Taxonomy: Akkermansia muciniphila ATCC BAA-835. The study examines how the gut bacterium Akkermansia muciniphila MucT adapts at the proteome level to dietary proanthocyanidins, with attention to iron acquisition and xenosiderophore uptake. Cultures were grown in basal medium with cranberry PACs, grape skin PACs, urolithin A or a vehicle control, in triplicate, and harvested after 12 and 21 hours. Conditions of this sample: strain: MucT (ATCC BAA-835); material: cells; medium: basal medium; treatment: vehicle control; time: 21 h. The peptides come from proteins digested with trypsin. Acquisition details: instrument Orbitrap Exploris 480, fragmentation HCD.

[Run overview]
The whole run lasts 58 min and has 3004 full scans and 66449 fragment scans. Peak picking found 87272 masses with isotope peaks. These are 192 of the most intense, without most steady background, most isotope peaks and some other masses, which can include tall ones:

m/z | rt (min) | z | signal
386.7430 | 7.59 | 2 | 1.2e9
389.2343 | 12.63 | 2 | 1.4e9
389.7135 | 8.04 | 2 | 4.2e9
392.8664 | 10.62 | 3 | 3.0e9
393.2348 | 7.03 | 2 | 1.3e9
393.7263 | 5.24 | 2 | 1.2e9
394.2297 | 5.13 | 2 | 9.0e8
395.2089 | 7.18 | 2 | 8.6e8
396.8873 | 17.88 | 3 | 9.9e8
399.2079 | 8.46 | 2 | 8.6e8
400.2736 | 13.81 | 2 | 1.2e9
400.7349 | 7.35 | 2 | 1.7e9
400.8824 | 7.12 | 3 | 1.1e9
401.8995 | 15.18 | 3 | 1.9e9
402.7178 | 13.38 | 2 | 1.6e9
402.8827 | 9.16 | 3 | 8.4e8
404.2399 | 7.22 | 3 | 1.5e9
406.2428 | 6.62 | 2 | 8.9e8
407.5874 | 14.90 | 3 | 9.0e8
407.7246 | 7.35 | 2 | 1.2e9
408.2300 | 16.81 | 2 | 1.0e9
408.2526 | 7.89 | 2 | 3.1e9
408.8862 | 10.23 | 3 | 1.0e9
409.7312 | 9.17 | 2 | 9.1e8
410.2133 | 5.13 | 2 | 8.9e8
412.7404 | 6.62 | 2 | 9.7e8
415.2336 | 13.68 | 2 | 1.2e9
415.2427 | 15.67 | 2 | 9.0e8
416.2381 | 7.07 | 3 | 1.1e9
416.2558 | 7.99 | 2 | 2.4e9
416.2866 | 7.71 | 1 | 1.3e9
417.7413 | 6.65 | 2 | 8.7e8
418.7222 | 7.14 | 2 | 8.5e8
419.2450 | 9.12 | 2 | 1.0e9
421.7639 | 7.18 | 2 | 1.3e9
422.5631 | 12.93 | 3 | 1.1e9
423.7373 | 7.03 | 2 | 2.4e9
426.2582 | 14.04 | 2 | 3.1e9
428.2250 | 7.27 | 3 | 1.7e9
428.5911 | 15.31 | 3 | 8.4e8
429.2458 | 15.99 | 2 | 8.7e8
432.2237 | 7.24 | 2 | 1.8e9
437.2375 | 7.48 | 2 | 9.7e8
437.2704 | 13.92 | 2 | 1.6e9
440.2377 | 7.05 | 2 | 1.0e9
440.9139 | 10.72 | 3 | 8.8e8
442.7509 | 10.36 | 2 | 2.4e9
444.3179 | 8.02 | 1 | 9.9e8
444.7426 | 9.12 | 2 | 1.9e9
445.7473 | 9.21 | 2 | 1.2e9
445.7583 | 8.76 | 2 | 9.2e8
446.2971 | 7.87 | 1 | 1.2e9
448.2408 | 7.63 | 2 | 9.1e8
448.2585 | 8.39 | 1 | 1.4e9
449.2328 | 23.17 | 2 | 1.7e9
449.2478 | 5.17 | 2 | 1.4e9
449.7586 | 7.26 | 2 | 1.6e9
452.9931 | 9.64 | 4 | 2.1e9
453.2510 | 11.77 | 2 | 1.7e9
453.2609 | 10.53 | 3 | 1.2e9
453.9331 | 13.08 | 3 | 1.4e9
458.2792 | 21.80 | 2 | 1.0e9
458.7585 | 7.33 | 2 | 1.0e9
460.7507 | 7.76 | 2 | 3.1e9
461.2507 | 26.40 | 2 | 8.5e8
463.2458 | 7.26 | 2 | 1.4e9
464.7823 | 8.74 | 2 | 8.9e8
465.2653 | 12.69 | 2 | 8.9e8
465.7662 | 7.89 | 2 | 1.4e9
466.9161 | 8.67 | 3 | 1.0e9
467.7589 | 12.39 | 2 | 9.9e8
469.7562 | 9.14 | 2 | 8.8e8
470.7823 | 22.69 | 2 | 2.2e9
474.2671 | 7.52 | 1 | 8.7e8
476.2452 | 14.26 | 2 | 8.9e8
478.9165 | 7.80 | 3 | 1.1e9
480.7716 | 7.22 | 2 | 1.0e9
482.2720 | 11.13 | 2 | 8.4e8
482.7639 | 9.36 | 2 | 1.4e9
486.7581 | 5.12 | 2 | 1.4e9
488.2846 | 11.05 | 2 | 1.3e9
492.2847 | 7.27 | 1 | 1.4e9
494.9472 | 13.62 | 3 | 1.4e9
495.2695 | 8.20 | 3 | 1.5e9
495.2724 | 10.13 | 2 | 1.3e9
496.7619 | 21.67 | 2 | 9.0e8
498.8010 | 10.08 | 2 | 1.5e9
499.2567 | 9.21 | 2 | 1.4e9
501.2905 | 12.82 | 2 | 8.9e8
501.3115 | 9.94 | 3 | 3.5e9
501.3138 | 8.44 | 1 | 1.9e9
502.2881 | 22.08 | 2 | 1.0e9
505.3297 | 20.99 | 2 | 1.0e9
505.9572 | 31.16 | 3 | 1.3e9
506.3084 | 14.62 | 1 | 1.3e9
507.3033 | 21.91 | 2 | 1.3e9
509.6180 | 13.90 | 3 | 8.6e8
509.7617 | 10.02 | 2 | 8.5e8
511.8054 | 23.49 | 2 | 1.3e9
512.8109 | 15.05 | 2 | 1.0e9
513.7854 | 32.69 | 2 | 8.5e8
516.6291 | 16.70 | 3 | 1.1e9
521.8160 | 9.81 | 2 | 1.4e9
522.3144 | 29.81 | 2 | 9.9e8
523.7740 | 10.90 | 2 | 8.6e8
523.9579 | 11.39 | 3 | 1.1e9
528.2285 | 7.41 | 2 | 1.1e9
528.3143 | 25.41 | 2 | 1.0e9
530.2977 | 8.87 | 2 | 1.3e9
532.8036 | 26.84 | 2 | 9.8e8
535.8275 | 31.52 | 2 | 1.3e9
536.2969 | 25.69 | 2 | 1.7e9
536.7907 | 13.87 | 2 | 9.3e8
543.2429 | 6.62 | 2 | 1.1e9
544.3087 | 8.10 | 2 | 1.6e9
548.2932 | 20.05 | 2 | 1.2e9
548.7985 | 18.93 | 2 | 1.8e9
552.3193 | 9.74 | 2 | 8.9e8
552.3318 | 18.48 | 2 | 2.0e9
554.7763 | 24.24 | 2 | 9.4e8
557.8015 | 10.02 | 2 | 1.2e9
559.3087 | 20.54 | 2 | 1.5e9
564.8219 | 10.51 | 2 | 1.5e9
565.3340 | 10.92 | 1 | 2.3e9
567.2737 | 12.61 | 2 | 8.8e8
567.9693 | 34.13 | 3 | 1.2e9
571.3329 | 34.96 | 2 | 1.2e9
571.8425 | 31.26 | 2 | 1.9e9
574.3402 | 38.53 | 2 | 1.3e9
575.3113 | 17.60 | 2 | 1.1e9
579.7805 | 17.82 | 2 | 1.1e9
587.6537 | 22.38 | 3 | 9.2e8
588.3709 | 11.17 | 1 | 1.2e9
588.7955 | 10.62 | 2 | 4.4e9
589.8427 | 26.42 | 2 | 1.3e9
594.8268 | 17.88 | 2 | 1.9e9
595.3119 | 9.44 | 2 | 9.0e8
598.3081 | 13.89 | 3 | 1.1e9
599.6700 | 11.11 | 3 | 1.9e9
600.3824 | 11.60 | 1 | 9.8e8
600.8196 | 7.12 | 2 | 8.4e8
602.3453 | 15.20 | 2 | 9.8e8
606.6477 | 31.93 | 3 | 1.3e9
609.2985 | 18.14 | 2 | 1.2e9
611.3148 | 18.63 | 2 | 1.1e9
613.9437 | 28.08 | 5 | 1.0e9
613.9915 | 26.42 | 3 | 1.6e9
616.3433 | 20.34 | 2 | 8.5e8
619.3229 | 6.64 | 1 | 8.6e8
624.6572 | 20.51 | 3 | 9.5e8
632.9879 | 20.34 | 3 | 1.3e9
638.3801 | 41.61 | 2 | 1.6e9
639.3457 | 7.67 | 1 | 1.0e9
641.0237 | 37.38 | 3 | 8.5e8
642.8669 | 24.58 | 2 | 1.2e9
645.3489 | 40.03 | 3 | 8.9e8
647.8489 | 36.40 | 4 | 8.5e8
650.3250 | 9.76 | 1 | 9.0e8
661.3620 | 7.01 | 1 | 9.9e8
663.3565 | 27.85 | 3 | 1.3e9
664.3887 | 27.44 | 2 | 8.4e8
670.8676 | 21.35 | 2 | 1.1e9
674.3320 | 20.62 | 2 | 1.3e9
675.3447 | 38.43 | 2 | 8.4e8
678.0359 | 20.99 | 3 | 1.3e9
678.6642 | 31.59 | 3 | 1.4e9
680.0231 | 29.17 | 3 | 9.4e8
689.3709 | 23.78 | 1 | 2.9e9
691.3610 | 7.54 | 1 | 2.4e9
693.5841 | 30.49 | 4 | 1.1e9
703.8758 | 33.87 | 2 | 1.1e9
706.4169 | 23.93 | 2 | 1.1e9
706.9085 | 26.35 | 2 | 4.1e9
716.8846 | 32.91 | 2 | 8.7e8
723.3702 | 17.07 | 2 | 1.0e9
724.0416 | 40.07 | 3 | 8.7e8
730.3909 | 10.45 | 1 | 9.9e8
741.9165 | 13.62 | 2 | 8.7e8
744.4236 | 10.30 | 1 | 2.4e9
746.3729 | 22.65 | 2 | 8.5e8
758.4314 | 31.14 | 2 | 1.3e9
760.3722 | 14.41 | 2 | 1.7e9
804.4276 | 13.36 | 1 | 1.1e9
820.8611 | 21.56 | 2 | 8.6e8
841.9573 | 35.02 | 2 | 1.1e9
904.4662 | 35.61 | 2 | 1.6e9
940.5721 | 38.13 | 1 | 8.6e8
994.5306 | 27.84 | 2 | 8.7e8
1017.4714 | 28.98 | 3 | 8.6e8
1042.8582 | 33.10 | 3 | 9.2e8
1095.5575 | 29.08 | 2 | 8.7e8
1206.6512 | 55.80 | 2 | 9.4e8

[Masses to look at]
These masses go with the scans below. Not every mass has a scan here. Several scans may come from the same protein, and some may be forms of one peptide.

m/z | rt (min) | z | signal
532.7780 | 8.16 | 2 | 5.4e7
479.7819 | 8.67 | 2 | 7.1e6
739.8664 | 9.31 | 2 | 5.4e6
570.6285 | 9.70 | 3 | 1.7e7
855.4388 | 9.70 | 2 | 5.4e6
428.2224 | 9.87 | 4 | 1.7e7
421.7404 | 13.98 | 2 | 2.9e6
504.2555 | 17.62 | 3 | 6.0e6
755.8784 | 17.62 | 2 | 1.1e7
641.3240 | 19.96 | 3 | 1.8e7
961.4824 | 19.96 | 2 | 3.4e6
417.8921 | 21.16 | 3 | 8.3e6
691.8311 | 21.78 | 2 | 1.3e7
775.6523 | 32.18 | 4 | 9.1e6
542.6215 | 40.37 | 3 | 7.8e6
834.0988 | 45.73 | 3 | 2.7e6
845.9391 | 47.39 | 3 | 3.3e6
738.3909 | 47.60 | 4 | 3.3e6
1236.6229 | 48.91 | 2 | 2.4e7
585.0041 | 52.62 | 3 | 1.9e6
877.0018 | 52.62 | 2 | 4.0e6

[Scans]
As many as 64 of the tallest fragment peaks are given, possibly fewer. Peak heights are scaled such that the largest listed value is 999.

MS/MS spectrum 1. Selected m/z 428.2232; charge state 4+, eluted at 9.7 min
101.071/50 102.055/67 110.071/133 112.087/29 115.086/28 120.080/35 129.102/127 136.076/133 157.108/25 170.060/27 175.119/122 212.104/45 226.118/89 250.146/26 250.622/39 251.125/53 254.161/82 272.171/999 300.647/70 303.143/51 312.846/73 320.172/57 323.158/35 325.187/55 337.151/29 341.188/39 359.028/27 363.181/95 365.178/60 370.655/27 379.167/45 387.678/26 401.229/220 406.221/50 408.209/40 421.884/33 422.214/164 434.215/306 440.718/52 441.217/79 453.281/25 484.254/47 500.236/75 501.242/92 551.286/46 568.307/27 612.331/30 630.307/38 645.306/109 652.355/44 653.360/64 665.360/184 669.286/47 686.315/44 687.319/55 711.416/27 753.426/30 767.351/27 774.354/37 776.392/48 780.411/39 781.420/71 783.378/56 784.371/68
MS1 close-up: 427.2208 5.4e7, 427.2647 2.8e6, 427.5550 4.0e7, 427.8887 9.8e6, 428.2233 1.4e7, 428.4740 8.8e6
Best candidate: YRNPNEPQVKPDPR (confidence 99%)
Explained peaks:
272.171: y2
434.215: b3
665.360: PQVKPD internal
136.076: imm(Y)
175.119: y1
645.306: b5
226.118: PQ internal
500.236: b8 2+
312.846: y8 3+
102.055: imm(E)
320.172: b2
325.187: PQV internal
303.143: b2-NH3
101.071: imm(Q)
406.221: a3
484.254: y4
379.167: b6-NH3 2+
212.104: NP internal
774.354: b6
323.158: b5 2+
112.087: imm(R-NH3)
711.416: y6
387.678: b6 2+
157.108: y1-H2O
453.281: PQVK internal
Further peaks fit a co-eluting peptide: RPFPPGQHGMR (3+), giving b2 254.161, y3 363.181, b3 401.229, b6 652.355, b7 780.411

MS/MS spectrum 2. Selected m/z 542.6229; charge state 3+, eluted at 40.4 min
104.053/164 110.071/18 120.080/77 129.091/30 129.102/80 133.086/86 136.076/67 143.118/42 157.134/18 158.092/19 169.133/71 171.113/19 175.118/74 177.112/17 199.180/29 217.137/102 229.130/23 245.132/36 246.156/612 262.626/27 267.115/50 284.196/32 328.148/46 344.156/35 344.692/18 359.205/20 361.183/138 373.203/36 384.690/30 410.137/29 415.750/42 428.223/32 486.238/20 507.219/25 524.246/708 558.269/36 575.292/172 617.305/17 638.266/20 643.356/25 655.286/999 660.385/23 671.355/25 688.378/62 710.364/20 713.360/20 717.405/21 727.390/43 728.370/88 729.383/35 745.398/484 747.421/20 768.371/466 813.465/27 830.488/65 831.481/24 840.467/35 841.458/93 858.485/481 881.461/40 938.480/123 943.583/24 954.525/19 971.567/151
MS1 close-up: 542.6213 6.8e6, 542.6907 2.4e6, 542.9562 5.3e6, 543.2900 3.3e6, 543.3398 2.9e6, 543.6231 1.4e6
Best candidate: KNQGFLGLLMYDAR (confidence 99%)
Explained peaks:
655.286: y5
524.246: y4
246.156: y2
745.398: b7
858.485: b8
768.371: y6
575.292: b5
104.053: imm(M)
971.567: b9
361.183: y3
938.480: y8
217.137: LM-CO internal
841.458: b8-NH3
728.370: b7-NH3
120.080: imm(F)
175.118: y1
136.076: imm(Y)
830.488: a8
688.378: b6
328.148: y5 2+
727.390: b7-H2O
143.118: LG-CO internal
881.461: y7
245.132: LM internal
373.203: b7 2+
558.269: b5-NH3
840.467: b8-H2O
344.156: y3-NH3
284.196: LGL internal
428.223: b4
384.690: y6 2+
410.137: MYD internal
262.626: y4 2+
671.355: b6-NH3
507.219: y4-NH3
660.385: a6
229.130: y2-NH3
717.405: a7
638.266: y5-NH3
171.113: LG internal
158.092: y1-NH3
344.692: b6 2+

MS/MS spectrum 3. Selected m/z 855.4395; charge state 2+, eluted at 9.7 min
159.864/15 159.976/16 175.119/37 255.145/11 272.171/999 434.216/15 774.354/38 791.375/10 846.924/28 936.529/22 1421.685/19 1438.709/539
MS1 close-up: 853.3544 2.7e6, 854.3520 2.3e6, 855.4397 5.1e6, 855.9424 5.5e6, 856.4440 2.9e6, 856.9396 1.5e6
The same neutral mass as scan 1, in a different charge state and at about the same time. Recurring here: scan 1's b3, b6, y1 and y2.
Best candidate: YRNPNEPQVKPDPR (confidence 90%)
Explained peaks:
272.171: y2
1438.709: b12
774.354: b6
175.119: y1
846.924: p-NH3 2+
936.529: y8
1421.685: b12-NH3
434.216: b3
255.145: y2-NH3

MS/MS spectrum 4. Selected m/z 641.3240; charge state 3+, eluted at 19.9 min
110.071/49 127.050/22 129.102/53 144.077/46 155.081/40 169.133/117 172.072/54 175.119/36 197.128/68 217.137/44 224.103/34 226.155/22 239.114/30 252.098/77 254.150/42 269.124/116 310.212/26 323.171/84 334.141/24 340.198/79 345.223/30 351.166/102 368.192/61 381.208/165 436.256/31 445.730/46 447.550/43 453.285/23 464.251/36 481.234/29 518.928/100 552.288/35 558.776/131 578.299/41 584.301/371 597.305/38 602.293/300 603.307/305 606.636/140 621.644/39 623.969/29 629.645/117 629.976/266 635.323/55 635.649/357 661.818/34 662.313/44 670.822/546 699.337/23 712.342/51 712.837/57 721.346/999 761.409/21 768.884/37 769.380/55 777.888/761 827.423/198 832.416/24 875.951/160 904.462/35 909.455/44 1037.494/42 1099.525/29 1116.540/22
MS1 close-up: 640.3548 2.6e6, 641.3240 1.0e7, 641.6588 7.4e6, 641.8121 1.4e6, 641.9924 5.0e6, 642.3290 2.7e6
Best candidate: NGPVLTHSPEEMRELGR (confidence 99%)
Explained peaks:
721.346: y12 2+
777.888: y13 2+
670.822: y11 2+
584.301: y15 3+
635.649: p-NH3 3+
603.307: y16 3+
602.293: y10 2+
827.423: y14 2+
381.208: y6 2+
875.951: y15 2+
558.776: y9 2+
169.133: PV-CO internal
269.124: b3
351.166: b4-NH3
340.198: a4
252.098: b3-NH3
197.128: PV internal
368.192: b4
712.837: y12-NH3 2+
769.380: y13-NH3 2+
635.323: p-H2O 3+
172.072: b2
712.342: y12-H2O 2+
110.071: imm(H)
144.077: a2
445.730: y7 2+
662.313: y11-NH3 2+
254.150: GPV internal
155.081: GP internal
768.884: y13-H2O 2+
464.251: b5-NH3
175.119: y1
904.462: y16 2+
661.818: y11-H2O 2+
345.223: y3
239.114: TH internal
1099.525: y9-NH3
310.212: PVL internal
1116.540: y9
761.409: y6

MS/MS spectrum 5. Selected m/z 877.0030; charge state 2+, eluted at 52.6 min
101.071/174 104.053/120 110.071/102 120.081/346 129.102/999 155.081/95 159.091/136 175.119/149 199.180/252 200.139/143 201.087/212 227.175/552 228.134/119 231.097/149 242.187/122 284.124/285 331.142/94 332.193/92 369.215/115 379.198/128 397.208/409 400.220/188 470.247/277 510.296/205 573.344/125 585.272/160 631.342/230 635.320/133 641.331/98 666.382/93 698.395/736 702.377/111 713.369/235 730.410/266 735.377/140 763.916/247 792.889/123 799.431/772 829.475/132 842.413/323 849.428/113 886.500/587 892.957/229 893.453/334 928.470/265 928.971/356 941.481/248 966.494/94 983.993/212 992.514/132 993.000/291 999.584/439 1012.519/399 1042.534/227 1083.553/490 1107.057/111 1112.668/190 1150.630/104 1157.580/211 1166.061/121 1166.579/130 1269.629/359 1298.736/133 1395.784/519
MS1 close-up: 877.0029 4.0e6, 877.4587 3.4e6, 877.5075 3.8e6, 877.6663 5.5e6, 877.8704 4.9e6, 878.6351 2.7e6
Best candidate: ILMPGEILGVVGELGAGK (confidence 99%)
Explained peaks:
129.102: y1-H2O
698.395: y15 2+
886.500: y10
227.175: b2
1395.784: y15
999.584: y11
397.208: PGEI internal
284.124: PGE internal
730.410: y8
199.180: a2
763.916: y16 2+
631.342: y7
510.296: PGEIL internal
1112.668: y12
1298.736: y14
829.475: y9
104.053: imm(M)
641.331: b6
332.193: y4
Further peaks fit a co-eluting peptide: EALTEVQASLDSLWAAVEKDAHSR (3+), giving y1 175.119, b2 201.087, y4 470.247, y5 585.272, y6 713.369, y7 842.413, y8 941.481, y9 1012.519, y10 1083.553, y11 1269.629

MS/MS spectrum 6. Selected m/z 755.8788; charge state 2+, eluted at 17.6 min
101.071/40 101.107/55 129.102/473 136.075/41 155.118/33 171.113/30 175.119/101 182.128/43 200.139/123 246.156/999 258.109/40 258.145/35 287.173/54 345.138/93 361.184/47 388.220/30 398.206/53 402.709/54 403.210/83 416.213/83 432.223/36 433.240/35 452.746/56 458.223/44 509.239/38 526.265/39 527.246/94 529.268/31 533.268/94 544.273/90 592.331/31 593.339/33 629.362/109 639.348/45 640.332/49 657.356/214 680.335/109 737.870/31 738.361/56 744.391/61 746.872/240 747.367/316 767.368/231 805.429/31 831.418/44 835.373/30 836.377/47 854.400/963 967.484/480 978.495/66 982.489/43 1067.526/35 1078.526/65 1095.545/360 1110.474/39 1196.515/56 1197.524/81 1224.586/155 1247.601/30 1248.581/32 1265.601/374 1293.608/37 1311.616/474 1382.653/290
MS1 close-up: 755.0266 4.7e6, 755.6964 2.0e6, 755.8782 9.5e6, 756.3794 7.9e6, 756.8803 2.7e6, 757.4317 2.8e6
Best candidate: KASEQISSFTADAR (confidence 99%)
Explained peaks:
246.156: y2
854.400: y8
967.484: y9
1311.616: y12
1265.601: b12
1095.545: y10
747.367: p-NH3 2+
1382.653: y13
746.872: p-H2O 2+
767.368: y7
657.356: b6
1224.586: y11
200.139: b2
680.335: y6
629.362: a6
175.119: y1
533.268: y5
527.246: b5-NH3
345.138: SEQ internal
544.273: b5
416.213: b4
978.495: b9
1078.526: y10-NH3
744.391: b7
101.107: a1
287.173: b3
398.206: b4-H2O
640.332: b6-NH3
361.184: y3
639.348: b6-H2O
831.418: b8
458.223: SEQI internal
182.128: b2-H2O
258.109: EQ internal
101.071: imm(Q)
526.265: b5-H2O
1293.608: y12-H2O
432.223: y4
1248.581: b12-NH3
1247.601: b12-H2O
388.220: a4

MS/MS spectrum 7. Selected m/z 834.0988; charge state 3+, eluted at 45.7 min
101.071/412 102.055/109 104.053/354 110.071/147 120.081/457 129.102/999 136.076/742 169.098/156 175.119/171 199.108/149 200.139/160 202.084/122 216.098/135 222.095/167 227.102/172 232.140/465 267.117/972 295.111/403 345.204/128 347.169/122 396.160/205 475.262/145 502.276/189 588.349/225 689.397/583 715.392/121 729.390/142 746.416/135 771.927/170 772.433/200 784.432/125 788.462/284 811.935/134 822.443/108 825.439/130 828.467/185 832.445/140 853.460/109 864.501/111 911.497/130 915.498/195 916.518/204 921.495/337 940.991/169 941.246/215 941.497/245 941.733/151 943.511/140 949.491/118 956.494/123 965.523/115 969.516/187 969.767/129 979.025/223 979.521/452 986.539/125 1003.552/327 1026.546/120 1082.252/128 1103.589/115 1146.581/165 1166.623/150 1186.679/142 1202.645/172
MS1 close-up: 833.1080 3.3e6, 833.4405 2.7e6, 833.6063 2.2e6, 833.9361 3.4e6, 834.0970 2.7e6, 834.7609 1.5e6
Best candidate: NSDNIDDAILNIGEAAKGLAQTTR (confidence 90%)
Explained peaks:
689.397: y6
979.521: y19 2+ isotope
101.071: imm(Q)
921.495: y18 2+
979.025: y19 2+
772.433: y15 2+ isotope
828.467: y16 2+
1202.645: y12
175.119: y1
771.927: y15 2+
729.390: y7-NH3
746.416: y7
345.204: y6 2+
202.084: b2
715.392: y14 2+
1026.546: y20-H2O 2+
102.055: imm(E)

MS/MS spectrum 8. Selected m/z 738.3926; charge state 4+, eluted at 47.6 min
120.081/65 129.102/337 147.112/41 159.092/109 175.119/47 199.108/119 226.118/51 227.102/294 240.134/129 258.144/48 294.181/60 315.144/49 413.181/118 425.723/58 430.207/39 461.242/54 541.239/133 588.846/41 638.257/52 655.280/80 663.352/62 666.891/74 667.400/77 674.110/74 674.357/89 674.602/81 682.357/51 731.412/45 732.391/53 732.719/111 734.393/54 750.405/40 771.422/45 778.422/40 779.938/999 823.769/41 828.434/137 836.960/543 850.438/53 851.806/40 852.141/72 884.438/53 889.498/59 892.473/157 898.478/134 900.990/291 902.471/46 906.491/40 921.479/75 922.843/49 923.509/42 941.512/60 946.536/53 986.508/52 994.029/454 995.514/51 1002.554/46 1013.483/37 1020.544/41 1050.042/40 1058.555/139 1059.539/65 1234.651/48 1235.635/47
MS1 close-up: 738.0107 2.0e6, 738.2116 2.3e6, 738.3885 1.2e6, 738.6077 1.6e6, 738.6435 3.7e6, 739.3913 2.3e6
Best candidate: no reliable match

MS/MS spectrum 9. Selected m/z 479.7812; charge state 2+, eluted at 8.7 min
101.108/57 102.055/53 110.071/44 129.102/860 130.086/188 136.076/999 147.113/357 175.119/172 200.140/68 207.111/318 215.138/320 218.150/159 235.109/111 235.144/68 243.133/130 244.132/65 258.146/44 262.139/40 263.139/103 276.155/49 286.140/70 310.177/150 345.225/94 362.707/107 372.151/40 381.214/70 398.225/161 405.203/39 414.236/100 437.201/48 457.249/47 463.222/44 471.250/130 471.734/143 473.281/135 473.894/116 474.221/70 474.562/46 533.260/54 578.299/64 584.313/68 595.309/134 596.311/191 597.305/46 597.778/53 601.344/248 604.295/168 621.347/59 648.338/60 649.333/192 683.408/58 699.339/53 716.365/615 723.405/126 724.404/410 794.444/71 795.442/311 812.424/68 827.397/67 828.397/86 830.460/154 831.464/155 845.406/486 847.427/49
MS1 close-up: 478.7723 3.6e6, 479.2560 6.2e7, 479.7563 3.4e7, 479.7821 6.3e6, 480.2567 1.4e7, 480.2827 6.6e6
Best candidate: KLIAGAEEK (confidence 90%)
Explained peaks:
129.102: y1-H2O
147.113: y1
130.086: y1-NH3
604.295: y6
831.464: y8 isotope
830.460: y8
794.444: b8-H2O
683.408: b7
101.108: a1
533.260: y5
102.055: imm(E)
276.155: y2
258.146: y2-H2O

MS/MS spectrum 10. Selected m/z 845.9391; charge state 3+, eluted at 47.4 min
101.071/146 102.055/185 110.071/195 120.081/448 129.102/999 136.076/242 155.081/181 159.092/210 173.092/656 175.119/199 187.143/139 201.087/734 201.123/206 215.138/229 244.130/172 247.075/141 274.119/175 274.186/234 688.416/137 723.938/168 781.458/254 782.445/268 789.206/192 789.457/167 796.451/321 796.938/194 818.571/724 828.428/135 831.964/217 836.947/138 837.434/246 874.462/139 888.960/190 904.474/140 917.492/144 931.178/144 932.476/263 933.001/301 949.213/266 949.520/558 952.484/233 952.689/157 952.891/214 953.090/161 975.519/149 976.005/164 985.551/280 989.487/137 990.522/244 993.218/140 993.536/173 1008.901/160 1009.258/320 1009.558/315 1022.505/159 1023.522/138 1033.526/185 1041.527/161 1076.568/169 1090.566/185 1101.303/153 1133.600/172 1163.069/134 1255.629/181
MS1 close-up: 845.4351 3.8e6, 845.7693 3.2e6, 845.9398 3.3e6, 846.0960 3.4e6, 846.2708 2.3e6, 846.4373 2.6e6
Best candidate: no peptide assigned

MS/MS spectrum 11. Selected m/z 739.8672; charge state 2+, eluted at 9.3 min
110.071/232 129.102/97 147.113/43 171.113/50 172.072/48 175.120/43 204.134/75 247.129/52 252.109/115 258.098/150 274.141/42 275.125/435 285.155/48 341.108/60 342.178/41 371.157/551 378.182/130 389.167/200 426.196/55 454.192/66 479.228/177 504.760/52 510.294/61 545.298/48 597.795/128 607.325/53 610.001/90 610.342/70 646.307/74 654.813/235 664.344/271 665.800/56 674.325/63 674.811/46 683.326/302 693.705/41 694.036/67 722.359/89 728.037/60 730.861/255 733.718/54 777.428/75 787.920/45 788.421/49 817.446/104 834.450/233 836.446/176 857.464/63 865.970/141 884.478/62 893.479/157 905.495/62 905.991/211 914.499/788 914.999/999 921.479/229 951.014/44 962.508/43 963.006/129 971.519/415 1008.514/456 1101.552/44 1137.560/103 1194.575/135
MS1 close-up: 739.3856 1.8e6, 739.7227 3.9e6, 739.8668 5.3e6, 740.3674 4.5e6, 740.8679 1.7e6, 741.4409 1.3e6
Best candidate: no peptide assigned

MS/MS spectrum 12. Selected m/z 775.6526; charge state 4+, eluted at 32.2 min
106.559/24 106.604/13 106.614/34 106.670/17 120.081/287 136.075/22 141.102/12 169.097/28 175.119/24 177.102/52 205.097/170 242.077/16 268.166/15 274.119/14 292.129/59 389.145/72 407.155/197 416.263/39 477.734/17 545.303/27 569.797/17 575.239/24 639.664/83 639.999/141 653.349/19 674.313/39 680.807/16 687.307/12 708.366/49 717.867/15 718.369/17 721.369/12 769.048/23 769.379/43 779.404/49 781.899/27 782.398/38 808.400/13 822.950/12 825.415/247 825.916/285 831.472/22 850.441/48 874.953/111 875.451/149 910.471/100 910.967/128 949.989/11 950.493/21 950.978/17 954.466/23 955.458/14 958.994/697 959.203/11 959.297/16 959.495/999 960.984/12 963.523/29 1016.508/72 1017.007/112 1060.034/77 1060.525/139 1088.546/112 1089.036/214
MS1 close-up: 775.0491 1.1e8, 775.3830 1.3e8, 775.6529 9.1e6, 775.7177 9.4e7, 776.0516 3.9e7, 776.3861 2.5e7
Best candidate: unidentified
A peptide near this m/z would explain some peaks: FGSDPAVSQERADIAAYEAAVR (3+), giving y1 175.119, b2 205.097, b3 292.129, b4 407.155, y4 416.263, y5 545.303, b7 674.313, y6 708.366, y7 779.404, y8 850.441, y9 963.523

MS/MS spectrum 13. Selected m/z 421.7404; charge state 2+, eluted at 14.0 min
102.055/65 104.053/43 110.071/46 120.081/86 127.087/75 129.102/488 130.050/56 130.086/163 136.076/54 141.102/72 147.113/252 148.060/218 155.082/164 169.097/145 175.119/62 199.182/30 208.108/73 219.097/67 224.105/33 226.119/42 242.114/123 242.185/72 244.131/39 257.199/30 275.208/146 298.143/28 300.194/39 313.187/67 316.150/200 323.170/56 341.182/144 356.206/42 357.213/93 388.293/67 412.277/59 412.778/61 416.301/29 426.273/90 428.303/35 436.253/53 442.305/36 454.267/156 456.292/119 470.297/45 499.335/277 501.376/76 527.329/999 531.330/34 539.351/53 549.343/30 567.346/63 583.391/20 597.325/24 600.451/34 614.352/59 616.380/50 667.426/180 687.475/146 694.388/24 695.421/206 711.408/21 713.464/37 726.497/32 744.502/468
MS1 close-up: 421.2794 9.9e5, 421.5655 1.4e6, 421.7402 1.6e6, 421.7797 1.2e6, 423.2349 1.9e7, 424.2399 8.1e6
Best candidate: RVSLAPAE (confidence 99%)
Explained peaks:
527.329: b5
499.335: a5
148.060: y1
695.421: b7
316.150: y3
667.426: a7
456.292: b4
219.097: y2
102.055: imm(E)
130.050: y1-H2O

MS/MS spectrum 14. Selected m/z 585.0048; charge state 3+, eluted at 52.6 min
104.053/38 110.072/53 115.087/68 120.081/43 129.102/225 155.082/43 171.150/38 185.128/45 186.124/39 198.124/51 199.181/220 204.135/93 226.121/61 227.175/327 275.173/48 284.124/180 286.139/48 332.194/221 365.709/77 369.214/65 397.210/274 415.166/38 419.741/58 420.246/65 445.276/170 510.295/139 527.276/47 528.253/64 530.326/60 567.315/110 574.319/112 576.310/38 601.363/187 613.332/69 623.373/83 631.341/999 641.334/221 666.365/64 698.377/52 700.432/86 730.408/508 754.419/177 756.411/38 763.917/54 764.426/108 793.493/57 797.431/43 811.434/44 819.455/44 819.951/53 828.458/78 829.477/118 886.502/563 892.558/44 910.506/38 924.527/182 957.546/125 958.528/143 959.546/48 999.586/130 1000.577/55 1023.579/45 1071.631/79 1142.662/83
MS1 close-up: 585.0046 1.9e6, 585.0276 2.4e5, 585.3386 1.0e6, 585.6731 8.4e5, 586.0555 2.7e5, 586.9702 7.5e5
The same neutral mass as scan 5, in a different charge state and at about the same time. Recurring here: that scan's b6, y4, y7, y8, y9, y10, y11 and y16 2+.
Best candidate: ILMPGEILGVVGELGAGK (confidence 99%)
Explained peaks:
631.341: y7
886.502: y10
730.408: y8
227.175: b2
397.210: PGEI internal
129.102: y1-H2O
641.334: b6
332.194: y4
199.181: a2
924.527: b9
284.124: PGE internal
754.419: b7
445.276: y5
510.295: PGEIL internal
999.586: y11
829.477: y9
574.319: y6
567.315: PGEILG internal
204.135: y2
365.709: y8 2+
613.332: y7-H2O
763.917: y16 2+
275.173: y3
286.139: VGE internal
1023.579: b10
155.082: PG internal
186.124: y2-H2O
104.053: imm(M)
415.166: MPGE internal

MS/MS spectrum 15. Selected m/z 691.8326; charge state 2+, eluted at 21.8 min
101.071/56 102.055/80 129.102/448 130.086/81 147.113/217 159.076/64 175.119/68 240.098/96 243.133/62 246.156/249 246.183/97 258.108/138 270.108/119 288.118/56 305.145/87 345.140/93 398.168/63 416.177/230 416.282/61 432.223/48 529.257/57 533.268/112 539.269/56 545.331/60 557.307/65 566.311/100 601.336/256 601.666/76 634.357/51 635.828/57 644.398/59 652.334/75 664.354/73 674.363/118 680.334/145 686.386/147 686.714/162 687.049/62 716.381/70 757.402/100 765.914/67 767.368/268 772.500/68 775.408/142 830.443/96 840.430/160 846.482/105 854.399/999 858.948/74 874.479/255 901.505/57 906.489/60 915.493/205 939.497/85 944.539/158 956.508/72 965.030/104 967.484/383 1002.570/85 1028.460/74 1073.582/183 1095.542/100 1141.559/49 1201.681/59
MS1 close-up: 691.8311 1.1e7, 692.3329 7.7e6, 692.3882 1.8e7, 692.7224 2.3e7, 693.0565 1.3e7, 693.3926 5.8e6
Relative to scan 6, the neutral mass is about 128.09 Da lighter. Shared peaks include that scan's y2, y4, y5, y6, y7, y8, y9 and y10. Shifted by that mass: scan 6's b3 to 159.076 (b2 here), b4 to 288.118 (b3 here), b5 to 416.177 (b4 here), b6 to 529.257 (b5 here).
Best candidate: ASEQISSFTADAR (confidence 99%)
Explained peaks:
854.399: y8
967.484: y9
767.368: y7
246.156: y2
416.177: b4
680.334: y6
258.108: ADA internal
270.108: b3-H2O
533.268: y5
1095.542: y10
345.140: SEQ internal
102.055: imm(E)
175.119: y1
159.076: b2
398.168: b4-H2O
529.257: b5
101.071: imm(Q)
288.118: b3
539.269: y10-H2O 2+
432.223: y4
Further peaks fit a co-eluting peptide: QRFLETVKEGDKVEGIVK (3+), giving y1 147.113, y2 246.183, y5 545.331, y6 644.398, b5 674.363, b6 775.408, b7 874.479, y9 944.539, b8 1002.570, y10 1073.582, y11 1201.681

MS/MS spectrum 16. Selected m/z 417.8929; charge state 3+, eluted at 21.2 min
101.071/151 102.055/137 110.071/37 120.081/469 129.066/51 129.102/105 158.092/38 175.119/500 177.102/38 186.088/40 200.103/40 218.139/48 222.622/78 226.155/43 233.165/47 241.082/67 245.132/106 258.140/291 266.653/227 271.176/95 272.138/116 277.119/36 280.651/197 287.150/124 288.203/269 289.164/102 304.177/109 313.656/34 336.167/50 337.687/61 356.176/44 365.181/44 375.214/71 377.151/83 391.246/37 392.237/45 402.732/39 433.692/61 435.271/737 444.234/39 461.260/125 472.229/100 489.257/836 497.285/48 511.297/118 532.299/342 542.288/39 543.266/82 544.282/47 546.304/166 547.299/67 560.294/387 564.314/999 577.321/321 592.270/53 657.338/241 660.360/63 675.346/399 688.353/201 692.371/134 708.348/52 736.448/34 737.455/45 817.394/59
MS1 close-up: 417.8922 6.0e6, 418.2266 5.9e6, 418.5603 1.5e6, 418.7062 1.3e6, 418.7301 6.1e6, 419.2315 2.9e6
Best candidate: FRANAQEFIR (confidence 99%)
Explained peaks:
564.314: y4
489.257: b4
435.271: y3
175.119: y1
120.081: imm(F)
675.346: y5-NH3
560.294: b5
532.299: a5
288.203: y2
688.353: b6
280.651: b5 2+
546.304: y4-H2O
101.071: imm(Q)
102.055: imm(E)
692.371: y5
461.260: a4
287.150: b2-NH3
272.138: b5-NH3 2+
304.177: b2
245.132: b4 2+
472.229: b4-NH3
271.176: y2-NH3
543.266: b5-NH3
375.214: b3
660.360: a6
337.687: y5-H2O 2+
817.394: b7
336.167: b6-NH3 2+
218.139: y3 2+
544.282: y9-NH3 2+
186.088: AN internal
200.103: AQ internal
542.288: b5-H2O
158.092: y1-NH3
277.119: EF internal

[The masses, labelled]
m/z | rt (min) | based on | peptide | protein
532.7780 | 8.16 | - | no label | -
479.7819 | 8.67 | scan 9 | KLIAGAEEK | Mammalian cell entry related domain protein (B2ULW1)
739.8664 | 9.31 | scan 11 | no label | -
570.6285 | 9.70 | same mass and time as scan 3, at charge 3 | YRNPNEPQVKPDPR | Mammalian cell entry related domain protein (B2ULW1)
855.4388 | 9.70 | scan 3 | YRNPNEPQVKPDPR | Mammalian cell entry related domain protein (B2ULW1)
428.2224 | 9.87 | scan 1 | YRNPNEPQVKPDPR | Mammalian cell entry related domain protein (B2ULW1)
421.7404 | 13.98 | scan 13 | RVSLAPAE | tRNA threonylcarbamoyladenosine biosynthesis protein TsaE (B2UNV1)
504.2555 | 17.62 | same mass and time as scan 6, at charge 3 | KASEQISSFTADAR | Mammalian cell entry related domain protein (B2ULW1)
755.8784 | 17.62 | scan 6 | KASEQISSFTADAR | Mammalian cell entry related domain protein (B2ULW1)
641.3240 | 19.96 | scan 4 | NGPVLTHSPEEMRELGR | tRNA threonylcarbamoyladenosine biosynthesis protein TsaE (B2UNV1)
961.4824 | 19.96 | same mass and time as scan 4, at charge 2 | NGPVLTHSPEEMRELGR | tRNA threonylcarbamoyladenosine biosynthesis protein TsaE (B2UNV1)
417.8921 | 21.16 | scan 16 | FRANAQEFIR | Mammalian cell entry related domain protein (B2ULW1)
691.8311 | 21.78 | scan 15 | ASEQISSFTADAR | Mammalian cell entry related domain protein (B2ULW1)
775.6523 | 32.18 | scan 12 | no label | -
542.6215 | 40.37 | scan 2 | KNQGFLGLLMYDAR | Mammalian cell entry related domain protein (B2ULW1)
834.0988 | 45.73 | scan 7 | NSDNIDDAILNIGEAAKGLAQTTR | Mammalian cell entry related domain protein (B2ULW1)
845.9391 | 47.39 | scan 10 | no label | -
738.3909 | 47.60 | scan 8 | no label | -
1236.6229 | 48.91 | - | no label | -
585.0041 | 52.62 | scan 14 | ILMPGEILGVVGELGAGK | tRNA threonylcarbamoyladenosine biosynthesis protein TsaE (B2UNV1)
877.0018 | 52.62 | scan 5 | ILMPGEILGVVGELGAGK | tRNA threonylcarbamoyladenosine biosynthesis protein TsaE (B2UNV1)

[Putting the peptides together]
- Scans 1, 2, 3, 6, 7, 9, 15 and 16: 7 peptides of Mammalian cell entry related domain protein (Amuc_0161, B2ULW1). These scans cover residues 163-186, 238-246, 266-303 and 313-326 of its 334 residues.
- Scans 4, 5, 13 and 14: 3 peptides of tRNA threonylcarbamoyladenosine biosynthesis protein TsaE (Amuc_0483, B2UNV1). These scans cover residues 10-26, 31-48 and 142-149 of its 149 residues.